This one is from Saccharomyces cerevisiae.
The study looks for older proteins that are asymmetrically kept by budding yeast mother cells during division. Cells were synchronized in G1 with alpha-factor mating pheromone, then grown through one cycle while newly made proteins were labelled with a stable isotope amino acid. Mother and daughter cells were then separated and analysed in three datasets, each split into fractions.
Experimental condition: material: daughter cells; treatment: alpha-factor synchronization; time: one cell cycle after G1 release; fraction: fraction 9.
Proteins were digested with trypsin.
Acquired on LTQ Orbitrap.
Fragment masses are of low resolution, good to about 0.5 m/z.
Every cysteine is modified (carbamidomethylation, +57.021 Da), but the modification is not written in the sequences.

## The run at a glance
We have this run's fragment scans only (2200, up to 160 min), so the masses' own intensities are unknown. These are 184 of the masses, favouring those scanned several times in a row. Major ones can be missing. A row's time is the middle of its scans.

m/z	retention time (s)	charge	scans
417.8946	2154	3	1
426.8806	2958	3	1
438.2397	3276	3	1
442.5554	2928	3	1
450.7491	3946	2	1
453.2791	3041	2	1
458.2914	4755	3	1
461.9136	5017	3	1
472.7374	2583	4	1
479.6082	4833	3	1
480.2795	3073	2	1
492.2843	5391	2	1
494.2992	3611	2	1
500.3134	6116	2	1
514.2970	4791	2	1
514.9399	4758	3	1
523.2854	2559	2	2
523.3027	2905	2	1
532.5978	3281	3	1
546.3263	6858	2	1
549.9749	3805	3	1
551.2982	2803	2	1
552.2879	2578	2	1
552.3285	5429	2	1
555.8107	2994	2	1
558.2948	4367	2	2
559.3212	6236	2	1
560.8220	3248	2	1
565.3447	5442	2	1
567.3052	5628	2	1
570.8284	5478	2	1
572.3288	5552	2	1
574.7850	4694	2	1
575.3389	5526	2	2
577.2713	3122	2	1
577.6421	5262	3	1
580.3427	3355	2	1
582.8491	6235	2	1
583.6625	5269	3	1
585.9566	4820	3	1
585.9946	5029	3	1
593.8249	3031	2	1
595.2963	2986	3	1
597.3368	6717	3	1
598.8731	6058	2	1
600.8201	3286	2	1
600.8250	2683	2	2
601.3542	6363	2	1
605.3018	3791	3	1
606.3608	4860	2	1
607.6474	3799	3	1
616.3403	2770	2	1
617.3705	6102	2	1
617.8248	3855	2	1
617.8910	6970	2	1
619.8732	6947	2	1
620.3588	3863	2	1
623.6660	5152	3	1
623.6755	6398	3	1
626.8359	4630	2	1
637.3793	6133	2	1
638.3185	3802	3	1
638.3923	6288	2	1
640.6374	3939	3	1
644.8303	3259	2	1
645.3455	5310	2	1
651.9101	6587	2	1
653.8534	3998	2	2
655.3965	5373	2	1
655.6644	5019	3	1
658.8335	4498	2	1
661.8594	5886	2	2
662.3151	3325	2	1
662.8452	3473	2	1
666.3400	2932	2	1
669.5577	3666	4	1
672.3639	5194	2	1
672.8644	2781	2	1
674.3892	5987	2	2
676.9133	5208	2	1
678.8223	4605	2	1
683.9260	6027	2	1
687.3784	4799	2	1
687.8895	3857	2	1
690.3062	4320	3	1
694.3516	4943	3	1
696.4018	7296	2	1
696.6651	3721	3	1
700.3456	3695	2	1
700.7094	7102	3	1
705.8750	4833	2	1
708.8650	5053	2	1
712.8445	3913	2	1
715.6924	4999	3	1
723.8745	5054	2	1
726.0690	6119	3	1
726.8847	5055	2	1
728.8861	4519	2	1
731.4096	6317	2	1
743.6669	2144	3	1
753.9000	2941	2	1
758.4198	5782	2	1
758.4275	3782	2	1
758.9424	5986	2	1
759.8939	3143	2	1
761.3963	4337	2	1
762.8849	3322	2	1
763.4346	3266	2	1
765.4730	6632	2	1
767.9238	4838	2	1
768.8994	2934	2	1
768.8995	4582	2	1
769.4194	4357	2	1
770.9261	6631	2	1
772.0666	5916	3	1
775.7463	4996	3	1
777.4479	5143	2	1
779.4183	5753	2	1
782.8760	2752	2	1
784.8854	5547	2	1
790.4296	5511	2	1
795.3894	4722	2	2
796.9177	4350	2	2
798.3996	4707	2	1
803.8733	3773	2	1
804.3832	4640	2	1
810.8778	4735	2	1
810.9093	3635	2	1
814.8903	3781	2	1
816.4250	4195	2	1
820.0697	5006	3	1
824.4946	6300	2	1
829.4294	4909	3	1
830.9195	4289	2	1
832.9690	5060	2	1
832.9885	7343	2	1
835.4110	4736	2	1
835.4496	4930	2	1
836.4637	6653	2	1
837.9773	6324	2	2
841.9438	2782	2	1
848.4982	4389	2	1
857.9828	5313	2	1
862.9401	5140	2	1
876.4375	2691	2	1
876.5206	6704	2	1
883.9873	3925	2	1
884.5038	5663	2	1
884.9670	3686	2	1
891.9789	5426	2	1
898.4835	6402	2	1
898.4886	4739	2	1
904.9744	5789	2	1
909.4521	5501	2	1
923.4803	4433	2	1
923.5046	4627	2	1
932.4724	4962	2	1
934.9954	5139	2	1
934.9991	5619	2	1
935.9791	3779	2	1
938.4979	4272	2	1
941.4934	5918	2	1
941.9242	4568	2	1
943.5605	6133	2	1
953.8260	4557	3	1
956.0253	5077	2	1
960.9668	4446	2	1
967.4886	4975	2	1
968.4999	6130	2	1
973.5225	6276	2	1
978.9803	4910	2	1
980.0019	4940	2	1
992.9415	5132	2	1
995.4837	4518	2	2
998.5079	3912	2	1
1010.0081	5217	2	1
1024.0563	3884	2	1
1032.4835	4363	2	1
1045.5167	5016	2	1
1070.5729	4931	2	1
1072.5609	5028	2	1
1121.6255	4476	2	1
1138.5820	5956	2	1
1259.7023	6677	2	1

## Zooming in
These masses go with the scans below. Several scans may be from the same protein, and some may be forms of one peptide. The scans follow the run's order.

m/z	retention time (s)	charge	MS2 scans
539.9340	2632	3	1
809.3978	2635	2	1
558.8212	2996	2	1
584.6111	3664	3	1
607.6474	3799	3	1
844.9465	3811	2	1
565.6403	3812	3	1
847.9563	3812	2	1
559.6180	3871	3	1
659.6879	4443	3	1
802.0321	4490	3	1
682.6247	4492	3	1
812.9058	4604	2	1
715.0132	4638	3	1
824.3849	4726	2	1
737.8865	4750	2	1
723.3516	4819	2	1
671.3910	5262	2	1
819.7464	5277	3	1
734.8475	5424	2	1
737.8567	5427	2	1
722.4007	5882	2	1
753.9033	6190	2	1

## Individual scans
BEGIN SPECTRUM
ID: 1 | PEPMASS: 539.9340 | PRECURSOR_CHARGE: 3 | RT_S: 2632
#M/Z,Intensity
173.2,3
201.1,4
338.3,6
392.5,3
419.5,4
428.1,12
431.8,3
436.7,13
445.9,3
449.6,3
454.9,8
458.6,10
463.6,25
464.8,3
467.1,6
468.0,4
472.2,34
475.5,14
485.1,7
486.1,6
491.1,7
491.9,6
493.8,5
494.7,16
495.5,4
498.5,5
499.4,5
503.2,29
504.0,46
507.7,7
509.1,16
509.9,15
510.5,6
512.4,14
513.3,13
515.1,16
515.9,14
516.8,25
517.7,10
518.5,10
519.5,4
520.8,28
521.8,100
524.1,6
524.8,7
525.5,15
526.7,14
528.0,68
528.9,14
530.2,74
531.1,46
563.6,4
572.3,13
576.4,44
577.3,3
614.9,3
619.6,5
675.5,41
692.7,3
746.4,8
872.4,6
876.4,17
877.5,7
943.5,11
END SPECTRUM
Rank 1: QEHEYNAAVTIQSK
Chance of being right: 90%
Identified fragments: {"b9^2+": 521.8, "y5": 576.4, "y6": 675.5, "b8^2+": 472.2, "y4": 475.5, "b10^2+": 572.3, "b7^2+": 436.7, "b8": 943.5, "y7": 746.4, "y6^2+": 338.3, "b7": 872.4, "y5 13C": 577.3}

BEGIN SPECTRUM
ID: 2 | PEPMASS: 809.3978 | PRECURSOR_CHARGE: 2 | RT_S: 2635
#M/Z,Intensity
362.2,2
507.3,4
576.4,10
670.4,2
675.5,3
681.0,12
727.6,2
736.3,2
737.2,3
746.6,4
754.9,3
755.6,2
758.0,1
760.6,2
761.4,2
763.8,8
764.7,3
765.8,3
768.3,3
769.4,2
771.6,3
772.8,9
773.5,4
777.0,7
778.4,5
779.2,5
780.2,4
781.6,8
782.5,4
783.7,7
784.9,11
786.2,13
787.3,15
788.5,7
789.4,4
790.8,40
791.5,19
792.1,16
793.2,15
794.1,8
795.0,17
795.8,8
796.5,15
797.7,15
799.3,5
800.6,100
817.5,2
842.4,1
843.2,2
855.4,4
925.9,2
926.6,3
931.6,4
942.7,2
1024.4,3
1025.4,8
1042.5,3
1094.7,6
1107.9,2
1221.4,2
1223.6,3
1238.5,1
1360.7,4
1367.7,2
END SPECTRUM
The same neutral mass as scan 1, at another charge and at about the same time. The peaks in common include that scan's y5, y6 and y7.
Rank 1: QEHEYNAAVTIQSK
Chance of being right: 99%
Identified fragments: {"precursor-H2O^2+": 800.6, "y12^2+": 681.0, "y5": 576.4, "b9-NH3": 1025.4, "y10": 1094.7, "y8-H2O": 799.3, "y9": 931.6, "b7-NH3": 855.4, "b4-NH3": 507.3, "y12": 1360.7, "y7": 746.6, "y6": 675.5, "b9-H2O": 1024.4, "y11": 1223.6, "b9": 1042.5, "b5-NH3": 670.4, "y3": 362.2, "b11-H2O": 1238.5}

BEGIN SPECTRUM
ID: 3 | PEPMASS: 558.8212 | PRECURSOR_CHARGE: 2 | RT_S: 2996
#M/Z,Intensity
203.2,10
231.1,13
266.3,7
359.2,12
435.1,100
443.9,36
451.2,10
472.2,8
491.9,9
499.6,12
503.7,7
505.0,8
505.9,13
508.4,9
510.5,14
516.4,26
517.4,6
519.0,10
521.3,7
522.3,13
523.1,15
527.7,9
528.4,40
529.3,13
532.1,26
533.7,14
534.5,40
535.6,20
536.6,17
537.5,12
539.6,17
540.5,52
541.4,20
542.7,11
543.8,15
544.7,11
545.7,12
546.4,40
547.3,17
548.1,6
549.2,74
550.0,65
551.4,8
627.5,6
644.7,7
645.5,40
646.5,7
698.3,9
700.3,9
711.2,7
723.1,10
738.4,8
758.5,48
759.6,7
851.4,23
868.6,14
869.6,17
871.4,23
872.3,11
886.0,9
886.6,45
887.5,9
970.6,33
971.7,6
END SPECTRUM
Rank 1: TEQIEHILK[+6.0201]
Chance of being right: 99%
Identified fragments: {"y6": 758.5, "y7": 886.6, "y5": 645.5, "y7^2+": 443.9, "y4": 516.4, "b7": 851.4, "y7-H2O": 868.6, "b2": 231.1, "b3": 359.2, "a2": 203.2, "y8^2+": 508.4, "y7 13C": 887.5, "b6": 738.4, "b4": 472.2, "y2": 266.3, "y5 13C": 646.5, "y6 13C": 759.6, "y4 13C": 517.4, "y5-H2O": 627.5}

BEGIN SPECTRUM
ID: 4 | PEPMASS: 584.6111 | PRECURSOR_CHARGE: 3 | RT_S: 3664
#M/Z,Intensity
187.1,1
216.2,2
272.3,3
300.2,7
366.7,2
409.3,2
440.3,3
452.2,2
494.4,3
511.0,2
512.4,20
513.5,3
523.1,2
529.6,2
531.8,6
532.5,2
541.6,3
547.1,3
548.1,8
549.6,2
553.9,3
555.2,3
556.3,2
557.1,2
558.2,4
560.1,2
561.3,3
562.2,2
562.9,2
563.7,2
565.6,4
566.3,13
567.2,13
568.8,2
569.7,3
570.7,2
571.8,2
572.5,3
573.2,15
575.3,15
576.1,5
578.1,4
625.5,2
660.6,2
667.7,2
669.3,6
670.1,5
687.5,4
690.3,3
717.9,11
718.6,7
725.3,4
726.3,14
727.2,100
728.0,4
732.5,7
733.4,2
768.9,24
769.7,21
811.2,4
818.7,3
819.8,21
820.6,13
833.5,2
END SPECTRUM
Rank 1: IWDCDTQTPMHTLK[+6.0201]
Chance of being right: 99%
Identified fragments: {"y12^2+": 727.2, "y13^2+": 819.8, "b4": 575.3, "y12-H2O^2+": 717.9, "y6": 732.5, "b2": 300.2, "a2": 272.3, "b5": 690.3, "y7": 833.5, "y6 13C": 733.4}

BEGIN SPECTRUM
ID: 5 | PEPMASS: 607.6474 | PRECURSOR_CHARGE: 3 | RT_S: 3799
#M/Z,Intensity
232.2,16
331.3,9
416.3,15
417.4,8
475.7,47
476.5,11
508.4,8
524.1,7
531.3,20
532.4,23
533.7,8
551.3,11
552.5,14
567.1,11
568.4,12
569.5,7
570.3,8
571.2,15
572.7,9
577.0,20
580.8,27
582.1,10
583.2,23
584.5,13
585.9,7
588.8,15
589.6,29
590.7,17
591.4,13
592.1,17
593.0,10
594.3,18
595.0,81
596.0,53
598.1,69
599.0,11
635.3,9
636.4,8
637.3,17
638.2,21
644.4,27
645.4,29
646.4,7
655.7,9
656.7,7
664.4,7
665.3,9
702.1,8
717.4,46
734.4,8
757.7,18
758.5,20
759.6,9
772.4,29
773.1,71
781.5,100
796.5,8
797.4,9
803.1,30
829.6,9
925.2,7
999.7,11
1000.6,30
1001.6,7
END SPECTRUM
Rank 1: CVQCITSNTLEDLK[+6.0201]K[+6.0201]
Chance of being right: 80%
Identified fragments: {"y13^2+": 781.5, "y12^2+": 717.4, "b10^2+": 589.6, "y5": 644.4, "y6": 757.7, "y11^2+": 637.3, "b7-H2O^2+": 416.3}

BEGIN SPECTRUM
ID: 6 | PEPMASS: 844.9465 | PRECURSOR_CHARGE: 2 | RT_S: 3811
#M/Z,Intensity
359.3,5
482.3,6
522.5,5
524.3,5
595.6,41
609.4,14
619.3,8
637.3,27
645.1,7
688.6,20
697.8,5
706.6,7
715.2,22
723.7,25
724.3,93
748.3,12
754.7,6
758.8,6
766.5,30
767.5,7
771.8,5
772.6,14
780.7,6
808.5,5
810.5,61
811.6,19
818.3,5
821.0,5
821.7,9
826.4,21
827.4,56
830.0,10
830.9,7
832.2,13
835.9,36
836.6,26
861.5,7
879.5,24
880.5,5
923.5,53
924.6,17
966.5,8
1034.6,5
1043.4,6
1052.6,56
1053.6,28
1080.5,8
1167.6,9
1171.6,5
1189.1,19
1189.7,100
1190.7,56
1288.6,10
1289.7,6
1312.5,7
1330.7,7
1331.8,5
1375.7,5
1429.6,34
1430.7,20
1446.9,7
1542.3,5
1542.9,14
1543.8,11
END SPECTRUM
Rank 1: IEASVHEISNSYVLK
Chance of being right: 99%
Identified fragments: {"y10": 1189.7, "y13^2+": 724.3, "y7": 810.5, "y10 13C": 1190.7, "y9": 1052.6, "y8": 923.5, "y10^2+": 595.6, "precursor-H2O^2+": 835.9, "b13": 1429.6, "b7": 766.5, "y9 13C": 1053.6, "b6": 637.3, "y6": 723.7, "b8": 879.5, "b13 13C": 1430.7, "y12^2+": 688.6, "y7 13C": 811.6, "y8 13C": 924.6, "y5": 609.4, "b14": 1542.9, "b7-H2O": 748.3, "b14 13C": 1543.8, "y11": 1288.6, "b11": 1167.6, "b10": 1080.5, "b9": 966.5, "b6-H2O": 619.3, "b7 13C": 767.5, "y11^2+": 645.1, "b8-H2O": 861.5, "b12-H2O": 1312.5, "b12": 1330.7, "y13": 1446.9, "b5-H2O": 482.3, "y11 13C": 1289.7, "y12": 1375.7, "b8 13C": 880.5, "y10-H2O": 1171.6, "b12 13C": 1331.8, "y3": 359.3, "y4": 522.5, "y9-H2O": 1034.6}

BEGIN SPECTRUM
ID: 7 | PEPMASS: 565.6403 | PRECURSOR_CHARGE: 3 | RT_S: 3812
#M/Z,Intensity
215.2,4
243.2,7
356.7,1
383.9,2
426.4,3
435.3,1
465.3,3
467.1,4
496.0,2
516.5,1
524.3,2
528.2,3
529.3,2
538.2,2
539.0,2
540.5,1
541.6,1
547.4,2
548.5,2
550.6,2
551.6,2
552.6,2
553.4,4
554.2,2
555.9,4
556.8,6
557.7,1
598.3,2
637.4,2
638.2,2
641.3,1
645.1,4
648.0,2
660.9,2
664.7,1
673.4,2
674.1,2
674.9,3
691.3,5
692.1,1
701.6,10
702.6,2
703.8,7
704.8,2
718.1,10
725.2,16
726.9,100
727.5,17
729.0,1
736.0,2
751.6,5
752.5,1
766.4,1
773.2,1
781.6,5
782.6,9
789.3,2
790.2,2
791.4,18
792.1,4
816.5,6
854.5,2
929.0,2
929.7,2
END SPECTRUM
Against scan 6, this peptide measures about 6.02 Da heavier. The peaks in common include scan 6's b6. Shifted by that mass, divided by the ion's charge: scan 6's y7 to 816.5, y8 to 929.7, y11^2+ to 648.0, y12^2+ to 691.3, y13^2+ to 726.9.
Rank 1: IEASVHEISNSYVLK[+6.0201]
Chance of being right: 99%
Identified fragments: {"y13^2+": 726.9, "y14^2+": 791.4, "y13-H2O^2+": 718.1, "y14-H2O^2+": 782.6, "b2": 243.2, "y7": 816.5, "y12^2+": 691.3, "a2": 215.2, "y8^2+": 465.3, "b6": 637.4, "y8": 929.7, "y11^2+": 648.0}

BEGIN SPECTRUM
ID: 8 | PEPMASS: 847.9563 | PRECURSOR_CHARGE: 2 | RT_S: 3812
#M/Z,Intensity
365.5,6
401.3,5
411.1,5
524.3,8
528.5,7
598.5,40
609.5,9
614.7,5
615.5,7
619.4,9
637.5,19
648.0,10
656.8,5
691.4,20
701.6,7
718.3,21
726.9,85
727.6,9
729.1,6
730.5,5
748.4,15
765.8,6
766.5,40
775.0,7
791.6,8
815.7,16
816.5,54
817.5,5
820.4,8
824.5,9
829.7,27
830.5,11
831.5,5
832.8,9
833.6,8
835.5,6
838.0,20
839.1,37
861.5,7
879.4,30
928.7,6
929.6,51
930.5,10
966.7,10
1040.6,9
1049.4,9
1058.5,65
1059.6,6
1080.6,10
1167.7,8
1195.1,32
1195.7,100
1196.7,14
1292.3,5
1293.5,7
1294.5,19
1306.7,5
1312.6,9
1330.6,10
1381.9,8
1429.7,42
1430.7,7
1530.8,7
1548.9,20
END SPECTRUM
The same neutral mass as scan 7, at another charge and at about the same time. Recurring here: scan 7's b6, y7, y8, y11^2+, y12^2+, y13^2+ and y14^2+.
Rank 1: IEASVHEISNSYVLK[+6.0201]
Chance of being right: 99%
Identified fragments: {"y10": 1195.7, "y13^2+": 726.9, "y9": 1058.5, "y7": 816.5, "y8": 929.6, "b13": 1429.7, "y10^2+": 598.5, "b7": 766.5, "precursor-H2O^2+": 839.1, "b8": 879.4, "y12^2+": 691.4, "b6": 637.5, "y11": 1294.5, "b7-H2O": 748.4, "y10 13C": 1196.7, "y11^2+": 648.0, "b9": 966.7, "y8 13C": 930.5, "b12": 1330.6, "b10": 1080.6, "a6": 609.5, "y9-H2O": 1040.6, "b12-H2O": 1312.6, "b6-H2O": 619.4, "b11": 1167.7, "y12": 1381.9, "y14^2+": 791.6, "y5": 615.5, "y4": 528.5, "b8-H2O": 861.5, "b13 13C": 1430.7, "y3": 365.5, "y9 13C": 1059.6, "y7 13C": 817.5, "b4": 401.3}

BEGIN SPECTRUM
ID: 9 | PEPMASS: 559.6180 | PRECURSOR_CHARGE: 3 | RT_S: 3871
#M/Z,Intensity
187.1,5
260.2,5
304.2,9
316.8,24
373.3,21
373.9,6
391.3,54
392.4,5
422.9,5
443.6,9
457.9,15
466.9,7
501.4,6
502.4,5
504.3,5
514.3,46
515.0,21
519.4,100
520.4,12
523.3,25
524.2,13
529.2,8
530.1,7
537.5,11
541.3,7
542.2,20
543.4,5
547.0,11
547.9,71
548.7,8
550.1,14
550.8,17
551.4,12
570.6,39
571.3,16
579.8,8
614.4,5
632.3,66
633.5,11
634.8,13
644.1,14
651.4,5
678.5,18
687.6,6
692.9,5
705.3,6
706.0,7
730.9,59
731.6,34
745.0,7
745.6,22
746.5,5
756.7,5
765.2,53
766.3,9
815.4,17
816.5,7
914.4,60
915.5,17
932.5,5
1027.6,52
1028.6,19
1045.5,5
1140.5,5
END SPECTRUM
Rank 1: EYAFHGGAVLIQSER
Chance of being right: 99%
Identified fragments: {"y4": 519.4, "y5": 632.3, "y3": 391.3, "b10-H2O": 1027.6, "b10-H2O^2+": 514.3, "b10^2+": 523.3, "y5^2+": 316.8, "y6": 745.6, "b10-H2O 13C": 1028.6, "b13-H2O^2+": 678.5, "b8-H2O": 815.4, "b9-H2O^2+": 457.9, "b12^2+": 644.1, "b12-H2O^2+": 634.8, "y4 13C": 520.4, "y5 13C": 633.5, "y2": 304.2, "b11^2+": 579.8, "b8-H2O 13C": 816.5, "b9^2+": 466.9, "y4-H2O": 501.4, "b6": 705.3, "b9": 932.5, "y6 13C": 746.5, "y13^2+": 692.9, "y4^2+": 260.2, "y5-H2O": 614.4, "b10": 1045.5, "y3 13C": 392.4, "y7^2+": 422.9}

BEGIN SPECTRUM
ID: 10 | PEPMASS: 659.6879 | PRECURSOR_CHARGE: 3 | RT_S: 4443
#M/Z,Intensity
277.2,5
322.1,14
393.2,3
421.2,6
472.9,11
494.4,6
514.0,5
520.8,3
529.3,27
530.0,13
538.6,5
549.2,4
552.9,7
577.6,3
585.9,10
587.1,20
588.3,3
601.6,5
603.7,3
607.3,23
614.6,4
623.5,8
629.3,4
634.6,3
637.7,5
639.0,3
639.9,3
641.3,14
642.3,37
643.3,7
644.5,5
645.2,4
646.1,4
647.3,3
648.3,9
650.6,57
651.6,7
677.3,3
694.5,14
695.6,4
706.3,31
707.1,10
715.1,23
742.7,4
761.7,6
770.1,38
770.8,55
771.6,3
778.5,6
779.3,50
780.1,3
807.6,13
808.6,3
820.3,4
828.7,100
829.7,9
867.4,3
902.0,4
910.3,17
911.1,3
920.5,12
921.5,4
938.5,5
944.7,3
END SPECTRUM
Rank 1: TGYVQQQDIHIAELTVR[+6.0201]
Chance of being right: 99%
Identified fragments: {"y14^2+": 828.7, "y11^2+": 650.6, "y13^2+": 779.3, "y13-H2O^2+": 770.1, "b11^2+": 642.3, "y9^2+": 529.3, "y12^2+": 715.1, "y15^3+": 607.3, "y10^2+": 587.1, "y15^2+": 910.3, "b3": 322.1, "y6": 694.5, "y7": 807.6, "b8": 920.5, "y8^2+": 472.9, "b10^2+": 585.9, "y5": 623.5, "y4": 494.4, "b4": 421.2, "b8 13C": 921.5, "y6 13C": 695.6, "y8": 944.7, "y7 13C": 808.6}

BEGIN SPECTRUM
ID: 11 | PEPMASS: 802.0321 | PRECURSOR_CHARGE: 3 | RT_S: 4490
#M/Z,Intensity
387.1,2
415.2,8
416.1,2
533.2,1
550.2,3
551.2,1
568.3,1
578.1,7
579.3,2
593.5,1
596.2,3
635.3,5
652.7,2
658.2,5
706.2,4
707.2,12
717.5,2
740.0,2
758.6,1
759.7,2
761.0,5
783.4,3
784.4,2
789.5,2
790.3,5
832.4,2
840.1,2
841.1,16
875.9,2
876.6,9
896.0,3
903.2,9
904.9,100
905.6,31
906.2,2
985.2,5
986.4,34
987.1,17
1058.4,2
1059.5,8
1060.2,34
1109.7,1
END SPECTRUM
Rank 1: EGVFYGACSELCGTGHANMPIK[+6.0201]
Chance of being right: 90%
Identified fragments: {"y17^2+": 904.9, "y18^2+": 986.4, "y19^2+": 1060.2, "y15^2+": 841.1, "y16^2+": 876.6, "b4-H2O": 415.2, "b5-H2O": 578.1, "y14^2+": 761.0, "y18^3+": 658.2, "b6-H2O": 635.3, "b7-H2O": 706.2, "y17-H2O^2+": 896.0, "b5-H2O 13C": 579.3, "b4-H2O 13C": 416.1}

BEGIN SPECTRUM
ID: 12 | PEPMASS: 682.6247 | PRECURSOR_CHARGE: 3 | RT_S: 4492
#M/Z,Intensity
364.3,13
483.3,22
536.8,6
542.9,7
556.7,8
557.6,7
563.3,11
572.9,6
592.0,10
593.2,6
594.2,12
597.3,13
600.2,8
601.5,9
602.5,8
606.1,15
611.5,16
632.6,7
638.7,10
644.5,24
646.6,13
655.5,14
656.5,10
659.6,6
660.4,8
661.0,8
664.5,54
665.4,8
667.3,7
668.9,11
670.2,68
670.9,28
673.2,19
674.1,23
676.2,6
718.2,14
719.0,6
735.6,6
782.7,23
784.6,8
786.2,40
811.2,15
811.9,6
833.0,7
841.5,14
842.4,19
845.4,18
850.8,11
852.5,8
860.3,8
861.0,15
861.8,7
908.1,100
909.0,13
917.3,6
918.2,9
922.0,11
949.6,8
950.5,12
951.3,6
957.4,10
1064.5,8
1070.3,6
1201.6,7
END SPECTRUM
Rank 1: ACDEPHWSSMYAQLCGK[+6.0201]
Chance of being right: 99%
Identified fragments: {"y15^2+": 908.1, "y6-H2O": 664.5, "y13^2+": 786.2, "b13^2+": 782.7, "b11-H2O^2+": 674.1, "y4": 483.3, "y7": 845.4, "y5": 611.5, "b12^2+": 718.2, "y14^2+": 850.8, "y11^2+": 668.9, "b10^2+": 601.5, "b10": 1201.6, "b9": 1070.3}

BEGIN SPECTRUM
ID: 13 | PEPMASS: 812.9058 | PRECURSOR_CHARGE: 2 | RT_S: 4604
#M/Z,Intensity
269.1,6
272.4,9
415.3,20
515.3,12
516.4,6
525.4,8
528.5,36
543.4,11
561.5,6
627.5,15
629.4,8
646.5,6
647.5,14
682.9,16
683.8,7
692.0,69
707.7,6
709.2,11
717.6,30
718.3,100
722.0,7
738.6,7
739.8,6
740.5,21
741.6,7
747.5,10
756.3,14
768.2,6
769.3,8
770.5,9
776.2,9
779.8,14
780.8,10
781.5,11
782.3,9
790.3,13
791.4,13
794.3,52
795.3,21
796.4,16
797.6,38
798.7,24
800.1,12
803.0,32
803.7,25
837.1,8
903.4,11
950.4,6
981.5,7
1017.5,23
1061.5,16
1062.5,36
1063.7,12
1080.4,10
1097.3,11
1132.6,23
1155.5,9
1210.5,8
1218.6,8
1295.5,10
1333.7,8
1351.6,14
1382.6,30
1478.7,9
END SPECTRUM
Rank 1: IESYDNYLVIMHK
Chance of being right: 99%
Identified fragments: {"y11^2+": 692.0, "y4": 528.5, "y11": 1382.6, "y9": 1132.6, "y8": 1017.5, "y6": 740.5, "y3": 415.3, "y5": 627.5, "y12^2+": 756.3, "b9": 1097.3, "y7": 903.4, "y10": 1295.5, "b9-NH3": 1080.4, "b12": 1478.7, "b10": 1210.5, "b8-NH3": 981.5, "y6 13C": 741.6}

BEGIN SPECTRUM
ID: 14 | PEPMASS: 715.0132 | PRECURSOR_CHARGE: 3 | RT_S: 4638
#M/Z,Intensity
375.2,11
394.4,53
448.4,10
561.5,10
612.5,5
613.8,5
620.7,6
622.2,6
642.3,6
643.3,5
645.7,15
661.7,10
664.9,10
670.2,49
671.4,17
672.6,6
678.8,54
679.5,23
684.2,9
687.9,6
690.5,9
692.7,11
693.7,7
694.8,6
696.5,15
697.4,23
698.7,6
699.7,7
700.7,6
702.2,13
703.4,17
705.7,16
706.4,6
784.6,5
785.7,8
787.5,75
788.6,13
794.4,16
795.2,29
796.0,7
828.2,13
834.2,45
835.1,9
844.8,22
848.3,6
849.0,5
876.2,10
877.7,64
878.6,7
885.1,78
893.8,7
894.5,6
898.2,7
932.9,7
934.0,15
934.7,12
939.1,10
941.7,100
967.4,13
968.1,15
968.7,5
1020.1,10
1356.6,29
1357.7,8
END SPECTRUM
Rank 1: NFINSPNSHDMVPEIVSSR
Chance of being right: 99%
Identified fragments: {"y17^2+ or b17^2+": 941.7, "y16^2+": 885.1, "y7": 787.5, "y12^2+ or b12^2+": 678.8, "y7^2+ or b7^2+": 394.4, "b12 or y12": 1356.6, "y15^2+": 828.2, "y7 13C": 788.6, "b3": 375.2, "y5": 561.5, "y4": 448.4, "y6": 690.5, "b16^2+": 898.2, "b15^2+": 848.3, "y14^2+": 784.6}

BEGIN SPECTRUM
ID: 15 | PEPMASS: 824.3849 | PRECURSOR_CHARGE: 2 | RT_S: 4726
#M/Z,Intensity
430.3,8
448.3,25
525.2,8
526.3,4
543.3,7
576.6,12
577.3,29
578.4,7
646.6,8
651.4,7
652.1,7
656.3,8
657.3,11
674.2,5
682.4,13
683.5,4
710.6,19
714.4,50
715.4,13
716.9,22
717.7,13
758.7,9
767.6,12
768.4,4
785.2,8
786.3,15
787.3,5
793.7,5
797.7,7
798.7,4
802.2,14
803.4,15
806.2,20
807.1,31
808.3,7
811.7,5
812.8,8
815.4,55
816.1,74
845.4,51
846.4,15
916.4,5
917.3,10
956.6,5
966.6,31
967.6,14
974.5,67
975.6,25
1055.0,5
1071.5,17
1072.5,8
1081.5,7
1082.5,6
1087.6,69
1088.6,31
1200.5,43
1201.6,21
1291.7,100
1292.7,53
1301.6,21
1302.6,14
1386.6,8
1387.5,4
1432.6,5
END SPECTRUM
Rank 1: NTMTLLEMHEWSR
Chance of being right: 99%
Identified fragments: {"y8": 1087.6, "y7": 974.5, "precursor-H2O^2+": 815.4, "y6": 845.4, "y5": 714.4, "y9 or b10": 1200.5, "y8 13C": 1088.6, "y4": 577.3, "y3 or b4": 448.3, "y7 13C": 975.6, "y11^2+": 716.9, "y10": 1301.6, "b9": 1071.5, "y6 13C": 846.4, "b7": 803.4, "y10 13C": 1302.6, "y5 13C": 715.4, "y12^2+": 767.6, "b6-NH3": 657.3, "b8-NH3": 917.3, "b9 13C": 1072.5, "b11": 1386.6, "b6-H2O": 656.3, "y10^2+": 651.4, "y4 13C": 578.4, "b5-H2O": 543.3, "b8-H2O": 916.4, "y11": 1432.6, "y7-H2O": 956.6, "b11 13C": 1387.5}

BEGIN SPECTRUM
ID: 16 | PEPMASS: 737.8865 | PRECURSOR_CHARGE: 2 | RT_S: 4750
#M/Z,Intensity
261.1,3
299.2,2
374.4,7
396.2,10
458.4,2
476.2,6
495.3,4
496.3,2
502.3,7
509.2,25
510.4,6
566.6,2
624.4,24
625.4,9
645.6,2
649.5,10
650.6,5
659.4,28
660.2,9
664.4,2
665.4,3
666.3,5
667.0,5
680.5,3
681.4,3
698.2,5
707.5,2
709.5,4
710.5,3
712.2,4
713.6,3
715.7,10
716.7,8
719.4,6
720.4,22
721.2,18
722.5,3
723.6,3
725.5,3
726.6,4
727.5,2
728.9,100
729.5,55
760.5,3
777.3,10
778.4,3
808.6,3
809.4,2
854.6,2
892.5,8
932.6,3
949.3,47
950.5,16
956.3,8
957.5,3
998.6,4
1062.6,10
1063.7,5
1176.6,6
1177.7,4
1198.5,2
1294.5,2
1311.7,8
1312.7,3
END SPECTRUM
Rank 1: QGLNLGDQFQNLK
Chance of being right: 99%
Identified fragments: {"precursor-H2O^2+": 728.9, "y8": 949.3, "b5-NH3": 509.2, "y8 13C": 950.5, "b4-NH3": 396.2, "y5": 649.5, "y6": 777.3, "y9": 1062.6, "y7": 892.5, "b12-NH3": 1311.7, "y3": 374.4, "y4": 502.3, "y10": 1176.6, "b5-NH3 13C": 510.4, "y5 13C": 650.6, "b7": 698.2, "y9 13C": 1063.7, "y10 13C": 1177.7, "y6 13C": 778.4, "b12-NH3 13C": 1312.7, "b7-H2O": 680.5, "y6-NH3": 760.5, "b11-NH3": 1198.5, "b3": 299.2, "b8-NH3": 809.4}

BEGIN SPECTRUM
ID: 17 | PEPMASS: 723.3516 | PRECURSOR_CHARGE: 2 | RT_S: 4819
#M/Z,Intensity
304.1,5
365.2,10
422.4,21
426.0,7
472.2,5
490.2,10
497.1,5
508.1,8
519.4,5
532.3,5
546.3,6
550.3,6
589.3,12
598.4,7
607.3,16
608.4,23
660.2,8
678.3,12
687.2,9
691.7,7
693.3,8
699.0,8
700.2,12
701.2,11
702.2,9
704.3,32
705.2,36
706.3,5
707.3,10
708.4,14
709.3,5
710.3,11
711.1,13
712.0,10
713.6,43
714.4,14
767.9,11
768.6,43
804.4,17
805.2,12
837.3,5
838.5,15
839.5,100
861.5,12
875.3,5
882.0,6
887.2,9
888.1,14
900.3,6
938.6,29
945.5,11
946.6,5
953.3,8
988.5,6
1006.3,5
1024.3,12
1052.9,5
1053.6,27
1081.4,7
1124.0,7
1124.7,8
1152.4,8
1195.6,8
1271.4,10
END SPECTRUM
Rank 1: unknown

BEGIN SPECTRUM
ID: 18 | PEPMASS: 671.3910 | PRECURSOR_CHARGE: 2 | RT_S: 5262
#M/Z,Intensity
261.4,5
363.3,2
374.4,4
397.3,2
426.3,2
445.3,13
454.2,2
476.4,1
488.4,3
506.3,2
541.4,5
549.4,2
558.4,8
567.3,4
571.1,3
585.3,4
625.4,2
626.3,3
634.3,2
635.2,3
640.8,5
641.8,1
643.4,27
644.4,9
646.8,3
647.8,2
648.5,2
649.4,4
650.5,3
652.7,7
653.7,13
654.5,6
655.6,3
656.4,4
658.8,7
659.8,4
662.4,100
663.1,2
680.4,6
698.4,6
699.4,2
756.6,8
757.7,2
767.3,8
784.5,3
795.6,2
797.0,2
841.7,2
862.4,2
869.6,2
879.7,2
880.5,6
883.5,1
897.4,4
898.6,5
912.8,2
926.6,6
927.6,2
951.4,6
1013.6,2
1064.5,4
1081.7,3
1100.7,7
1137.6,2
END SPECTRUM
Rank 1: QLSDGGLLIAIGGK
Chance of being right: 99%
Identified fragments: {"precursor-H2O^2+": 662.4, "a7": 643.4, "y5": 445.3, "y12": 1100.7, "y3": 261.4, "y10": 898.6, "b9": 897.4, "y4": 374.4, "b11": 1081.7, "y9": 841.7, "y11": 1013.6}

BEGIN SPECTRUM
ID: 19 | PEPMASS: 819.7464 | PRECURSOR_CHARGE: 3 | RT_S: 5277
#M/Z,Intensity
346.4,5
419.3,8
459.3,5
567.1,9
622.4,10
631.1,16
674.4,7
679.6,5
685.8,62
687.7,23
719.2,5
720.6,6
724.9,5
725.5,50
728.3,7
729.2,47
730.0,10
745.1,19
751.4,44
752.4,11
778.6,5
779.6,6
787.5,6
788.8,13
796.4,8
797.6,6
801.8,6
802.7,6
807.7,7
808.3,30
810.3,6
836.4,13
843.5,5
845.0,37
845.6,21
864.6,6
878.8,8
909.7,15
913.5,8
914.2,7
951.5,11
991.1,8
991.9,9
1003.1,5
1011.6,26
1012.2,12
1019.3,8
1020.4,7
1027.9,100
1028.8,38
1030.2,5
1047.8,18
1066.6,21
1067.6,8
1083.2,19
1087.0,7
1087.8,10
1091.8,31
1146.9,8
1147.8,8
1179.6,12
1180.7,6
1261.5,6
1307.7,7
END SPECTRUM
Rank 1: QFCPVHPGNIQIDSIEYIAQK
Chance of being right: 99%
Identified fragments: {"y6": 751.4, "y15^2+": 845.0, "y19^2+": 1091.8, "y18^2+": 1011.6, "y9": 1066.6, "b19-H2O^2+ or y19-NH3^2+": 1083.2, "b13-H2O^2+": 745.1, "b18-H2O^2+": 1047.8, "b11-H2O^2+": 631.1, "b14-H2O^2+ or b14-NH3^2+": 788.8, "y15-NH3^2+ or y15-H2O^2+": 836.4, "y10": 1179.6, "y6 13C": 752.4, "y8": 951.5, "y5": 622.4, "y9 13C": 1067.6, "y16^2+": 913.5, "y14^2+": 796.4, "y11": 1307.7, "y7": 864.6, "y10 13C": 1180.7, "y4": 459.3, "y3": 346.4}

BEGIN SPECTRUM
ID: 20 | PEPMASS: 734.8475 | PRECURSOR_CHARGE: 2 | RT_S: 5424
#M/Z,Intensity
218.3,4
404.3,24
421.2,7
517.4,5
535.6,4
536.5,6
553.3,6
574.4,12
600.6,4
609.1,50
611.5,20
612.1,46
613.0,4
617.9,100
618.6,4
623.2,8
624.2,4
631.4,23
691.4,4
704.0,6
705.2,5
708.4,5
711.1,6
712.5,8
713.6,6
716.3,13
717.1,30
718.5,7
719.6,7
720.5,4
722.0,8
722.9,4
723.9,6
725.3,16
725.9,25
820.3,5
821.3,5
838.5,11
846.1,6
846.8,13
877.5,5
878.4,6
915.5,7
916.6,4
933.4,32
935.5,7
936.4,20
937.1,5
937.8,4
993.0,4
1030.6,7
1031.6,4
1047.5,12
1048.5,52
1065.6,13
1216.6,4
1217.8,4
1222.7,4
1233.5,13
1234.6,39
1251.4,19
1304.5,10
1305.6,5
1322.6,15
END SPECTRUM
Rank 1: SFWDSNTGGLWAK
Chance of being right: 99%
Identified fragments: {"y11^2+": 617.9, "y10": 1048.5, "y11-H2O^2+": 609.1, "y11": 1234.6, "y9": 933.4, "precursor-H2O^2+": 725.9, "y3": 404.3, "y6": 631.4, "b11": 1251.4, "b12": 1322.6, "b10": 1065.6, "b11-H2O": 1233.5, "y8": 846.8, "b10-H2O": 1047.5, "y5": 574.4, "b7": 838.5, "b12-H2O": 1304.5, "b5": 623.2, "y10-H2O": 1030.6, "b3": 421.2, "b9-NH3": 935.5, "y9-H2O": 915.5, "b8-NH3": 878.4, "b7-H2O": 820.3, "y4": 517.4, "b8-H2O": 877.5, "y11-H2O": 1216.6, "y12^2+": 691.4, "y2": 218.3, "b5 13C": 624.2}

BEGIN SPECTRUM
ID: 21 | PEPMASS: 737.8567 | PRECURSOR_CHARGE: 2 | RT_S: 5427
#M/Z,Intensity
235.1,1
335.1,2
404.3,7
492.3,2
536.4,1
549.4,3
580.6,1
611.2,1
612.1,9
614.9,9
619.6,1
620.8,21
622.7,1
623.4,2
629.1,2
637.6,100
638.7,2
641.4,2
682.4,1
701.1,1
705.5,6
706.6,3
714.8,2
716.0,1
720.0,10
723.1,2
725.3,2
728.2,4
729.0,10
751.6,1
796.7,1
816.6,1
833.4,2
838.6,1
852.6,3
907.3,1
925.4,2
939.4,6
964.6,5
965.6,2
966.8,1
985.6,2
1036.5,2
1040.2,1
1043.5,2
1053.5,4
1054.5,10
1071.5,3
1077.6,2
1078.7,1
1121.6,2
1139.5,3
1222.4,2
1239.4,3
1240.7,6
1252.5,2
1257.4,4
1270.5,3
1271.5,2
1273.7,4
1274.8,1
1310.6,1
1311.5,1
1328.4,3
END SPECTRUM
Against scan 20, the neutral mass is about 6.02 Da heavier. Recurring here: scan 20's b5. Shifted by that mass, divided by the ion's charge: scan 20's y6 to 637.6, y8 to 852.6, y10 to 1054.5, y11 to 1240.7, y11^2+ to 620.8.
Rank 1: SFWDSNTGGLWAK[+6.0201]
Chance of being right: 99%
Identified fragments: {"y6": 637.6, "y11^2+": 620.8, "precursor-H2O^2+": 729.0, "y10": 1054.5, "y11-H2O^2+": 612.1, "b3-NH3": 404.3, "y11": 1240.7, "y8": 852.6, "b5": 623.4, "y6 13C": 638.7}

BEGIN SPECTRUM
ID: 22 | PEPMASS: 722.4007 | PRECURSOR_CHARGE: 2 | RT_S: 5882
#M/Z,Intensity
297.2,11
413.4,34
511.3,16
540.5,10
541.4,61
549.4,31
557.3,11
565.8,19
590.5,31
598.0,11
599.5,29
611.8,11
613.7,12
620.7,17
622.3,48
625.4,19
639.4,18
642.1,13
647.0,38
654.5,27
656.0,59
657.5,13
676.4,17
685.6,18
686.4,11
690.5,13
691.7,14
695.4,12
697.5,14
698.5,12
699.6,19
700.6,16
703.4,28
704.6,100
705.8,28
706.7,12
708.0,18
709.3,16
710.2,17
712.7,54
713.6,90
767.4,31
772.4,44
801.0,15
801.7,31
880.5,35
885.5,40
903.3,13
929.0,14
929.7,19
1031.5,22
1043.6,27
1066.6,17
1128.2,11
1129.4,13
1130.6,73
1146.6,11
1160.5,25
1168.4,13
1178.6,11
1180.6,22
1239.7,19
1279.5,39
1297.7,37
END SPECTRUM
Rank 1: EAISNQFIQFLK[+6.0201]
Chance of being right: 99%
Identified fragments: {"precursor-H2O^2+": 713.6, "y9": 1130.6, "y4": 541.4, "y10^2+": 622.3, "b7-H2O": 772.4, "b8-H2O": 885.5, "y3": 413.4, "y6": 801.7, "y8": 1043.6, "y5": 654.5, "b10-H2O": 1160.5, "b9": 1031.5, "y7": 929.7, "b6-H2O": 625.4, "y9^2+": 565.8, "b10": 1178.6}

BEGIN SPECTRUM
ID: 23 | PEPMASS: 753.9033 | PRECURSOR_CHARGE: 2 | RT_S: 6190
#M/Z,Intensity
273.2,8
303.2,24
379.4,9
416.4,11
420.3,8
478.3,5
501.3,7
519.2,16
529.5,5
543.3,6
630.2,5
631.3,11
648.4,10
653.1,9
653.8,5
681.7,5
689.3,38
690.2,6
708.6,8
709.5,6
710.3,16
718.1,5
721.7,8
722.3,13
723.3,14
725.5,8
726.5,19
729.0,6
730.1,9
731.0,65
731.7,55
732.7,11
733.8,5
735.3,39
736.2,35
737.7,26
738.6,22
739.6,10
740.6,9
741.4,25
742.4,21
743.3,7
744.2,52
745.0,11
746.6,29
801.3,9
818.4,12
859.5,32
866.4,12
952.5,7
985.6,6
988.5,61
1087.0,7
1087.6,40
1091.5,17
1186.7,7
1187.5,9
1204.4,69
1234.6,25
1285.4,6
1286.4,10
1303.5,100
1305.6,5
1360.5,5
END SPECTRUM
Rank 1: NSAFVEIGCLIVGK
Chance of being right: 99%
Identified fragments: {"b11": 1204.4, "y9": 988.5, "y10": 1087.6, "y6": 689.3, "y8": 859.5, "y7": 746.6, "y11": 1234.6, "y3": 303.2, "b10": 1091.5, "b5": 519.2, "b8": 818.4, "b6-NH3": 631.3, "y4": 416.4, "b6": 648.4, "b8-NH3": 801.3, "b11-NH3": 1187.5, "b3": 273.2, "b4": 420.3, "b5-H2O": 501.3, "b11-H2O": 1186.7, "y6 13C": 690.2, "y12": 1305.6, "b6-H2O": 630.2, "b13": 1360.5, "y5": 529.5}

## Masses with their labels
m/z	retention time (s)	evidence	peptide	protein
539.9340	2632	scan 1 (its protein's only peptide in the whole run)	QEHEYNAAVTIQSK	MYO2 (rests on one peptide)
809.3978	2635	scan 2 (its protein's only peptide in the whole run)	QEHEYNAAVTIQSK	MYO2 (rests on one peptide)
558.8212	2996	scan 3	TEQIEHILK[+6.0201]	ACC1
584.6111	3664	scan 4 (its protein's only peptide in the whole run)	IWDCDTQTPMHTLK[+6.0201]	RSA4 (rests on one peptide)
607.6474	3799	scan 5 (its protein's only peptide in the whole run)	CVQCITSNTLEDLK[+6.0201]K[+6.0201] (uncertain)	TRL1, if the peptide is right (rests on one peptide)
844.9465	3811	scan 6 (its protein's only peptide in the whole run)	IEASVHEISNSYVLK	UTP10 (rests on one peptide)
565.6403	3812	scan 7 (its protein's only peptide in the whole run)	IEASVHEISNSYVLK[+6.0201]	UTP10 (rests on one peptide)
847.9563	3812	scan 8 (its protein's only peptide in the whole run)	IEASVHEISNSYVLK[+6.0201]	UTP10 (rests on one peptide)
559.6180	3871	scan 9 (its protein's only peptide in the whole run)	EYAFHGGAVLIQSER	YBR137W (rests on one peptide)
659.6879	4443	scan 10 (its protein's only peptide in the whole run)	TGYVQQQDIHIAELTVR[+6.0201]	SNQ2 (rests on one peptide)
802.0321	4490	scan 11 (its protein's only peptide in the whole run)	EGVFYGACSELCGTGHANMPIK[+6.0201]	COX2 (rests on one peptide)
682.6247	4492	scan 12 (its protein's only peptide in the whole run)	ACDEPHWSSMYAQLCGK[+6.0201]	TIF4631 (or a close relative) (rests on one peptide)
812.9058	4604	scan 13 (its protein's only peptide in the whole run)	IESYDNYLVIMHK	SFB3 (rests on one peptide)
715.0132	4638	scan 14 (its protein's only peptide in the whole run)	NFINSPNSHDMVPEIVSSR	BUD7 (rests on one peptide)
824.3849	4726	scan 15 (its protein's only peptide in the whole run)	NTMTLLEMHEWSR	MET7 (rests on one peptide)
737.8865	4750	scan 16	QGLNLGDQFQNLK	BRO1
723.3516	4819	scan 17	unlabelled	-
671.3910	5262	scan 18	QLSDGGLLIAIGGK	ACC1
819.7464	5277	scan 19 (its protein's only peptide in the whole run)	QFCPVHPGNIQIDSIEYIAQK	FLC1 (rests on one peptide)
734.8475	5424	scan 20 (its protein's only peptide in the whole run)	SFWDSNTGGLWAK	RFS1 (rests on one peptide)
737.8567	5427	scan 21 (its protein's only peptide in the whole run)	SFWDSNTGGLWAK[+6.0201]	RFS1 (rests on one peptide)
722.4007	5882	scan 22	EAISNQFIQFLK[+6.0201]	VPS1
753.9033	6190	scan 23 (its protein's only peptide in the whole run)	NSAFVEIGCLIVGK	KAP122 (rests on one peptide)

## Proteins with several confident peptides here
- Scans 3 and 18: 2 peptides of Acetyl-CoA carboxylase (ACC1, Q00955). These scans cover residues 657-670 and 1041-1049 of its 2233 residues.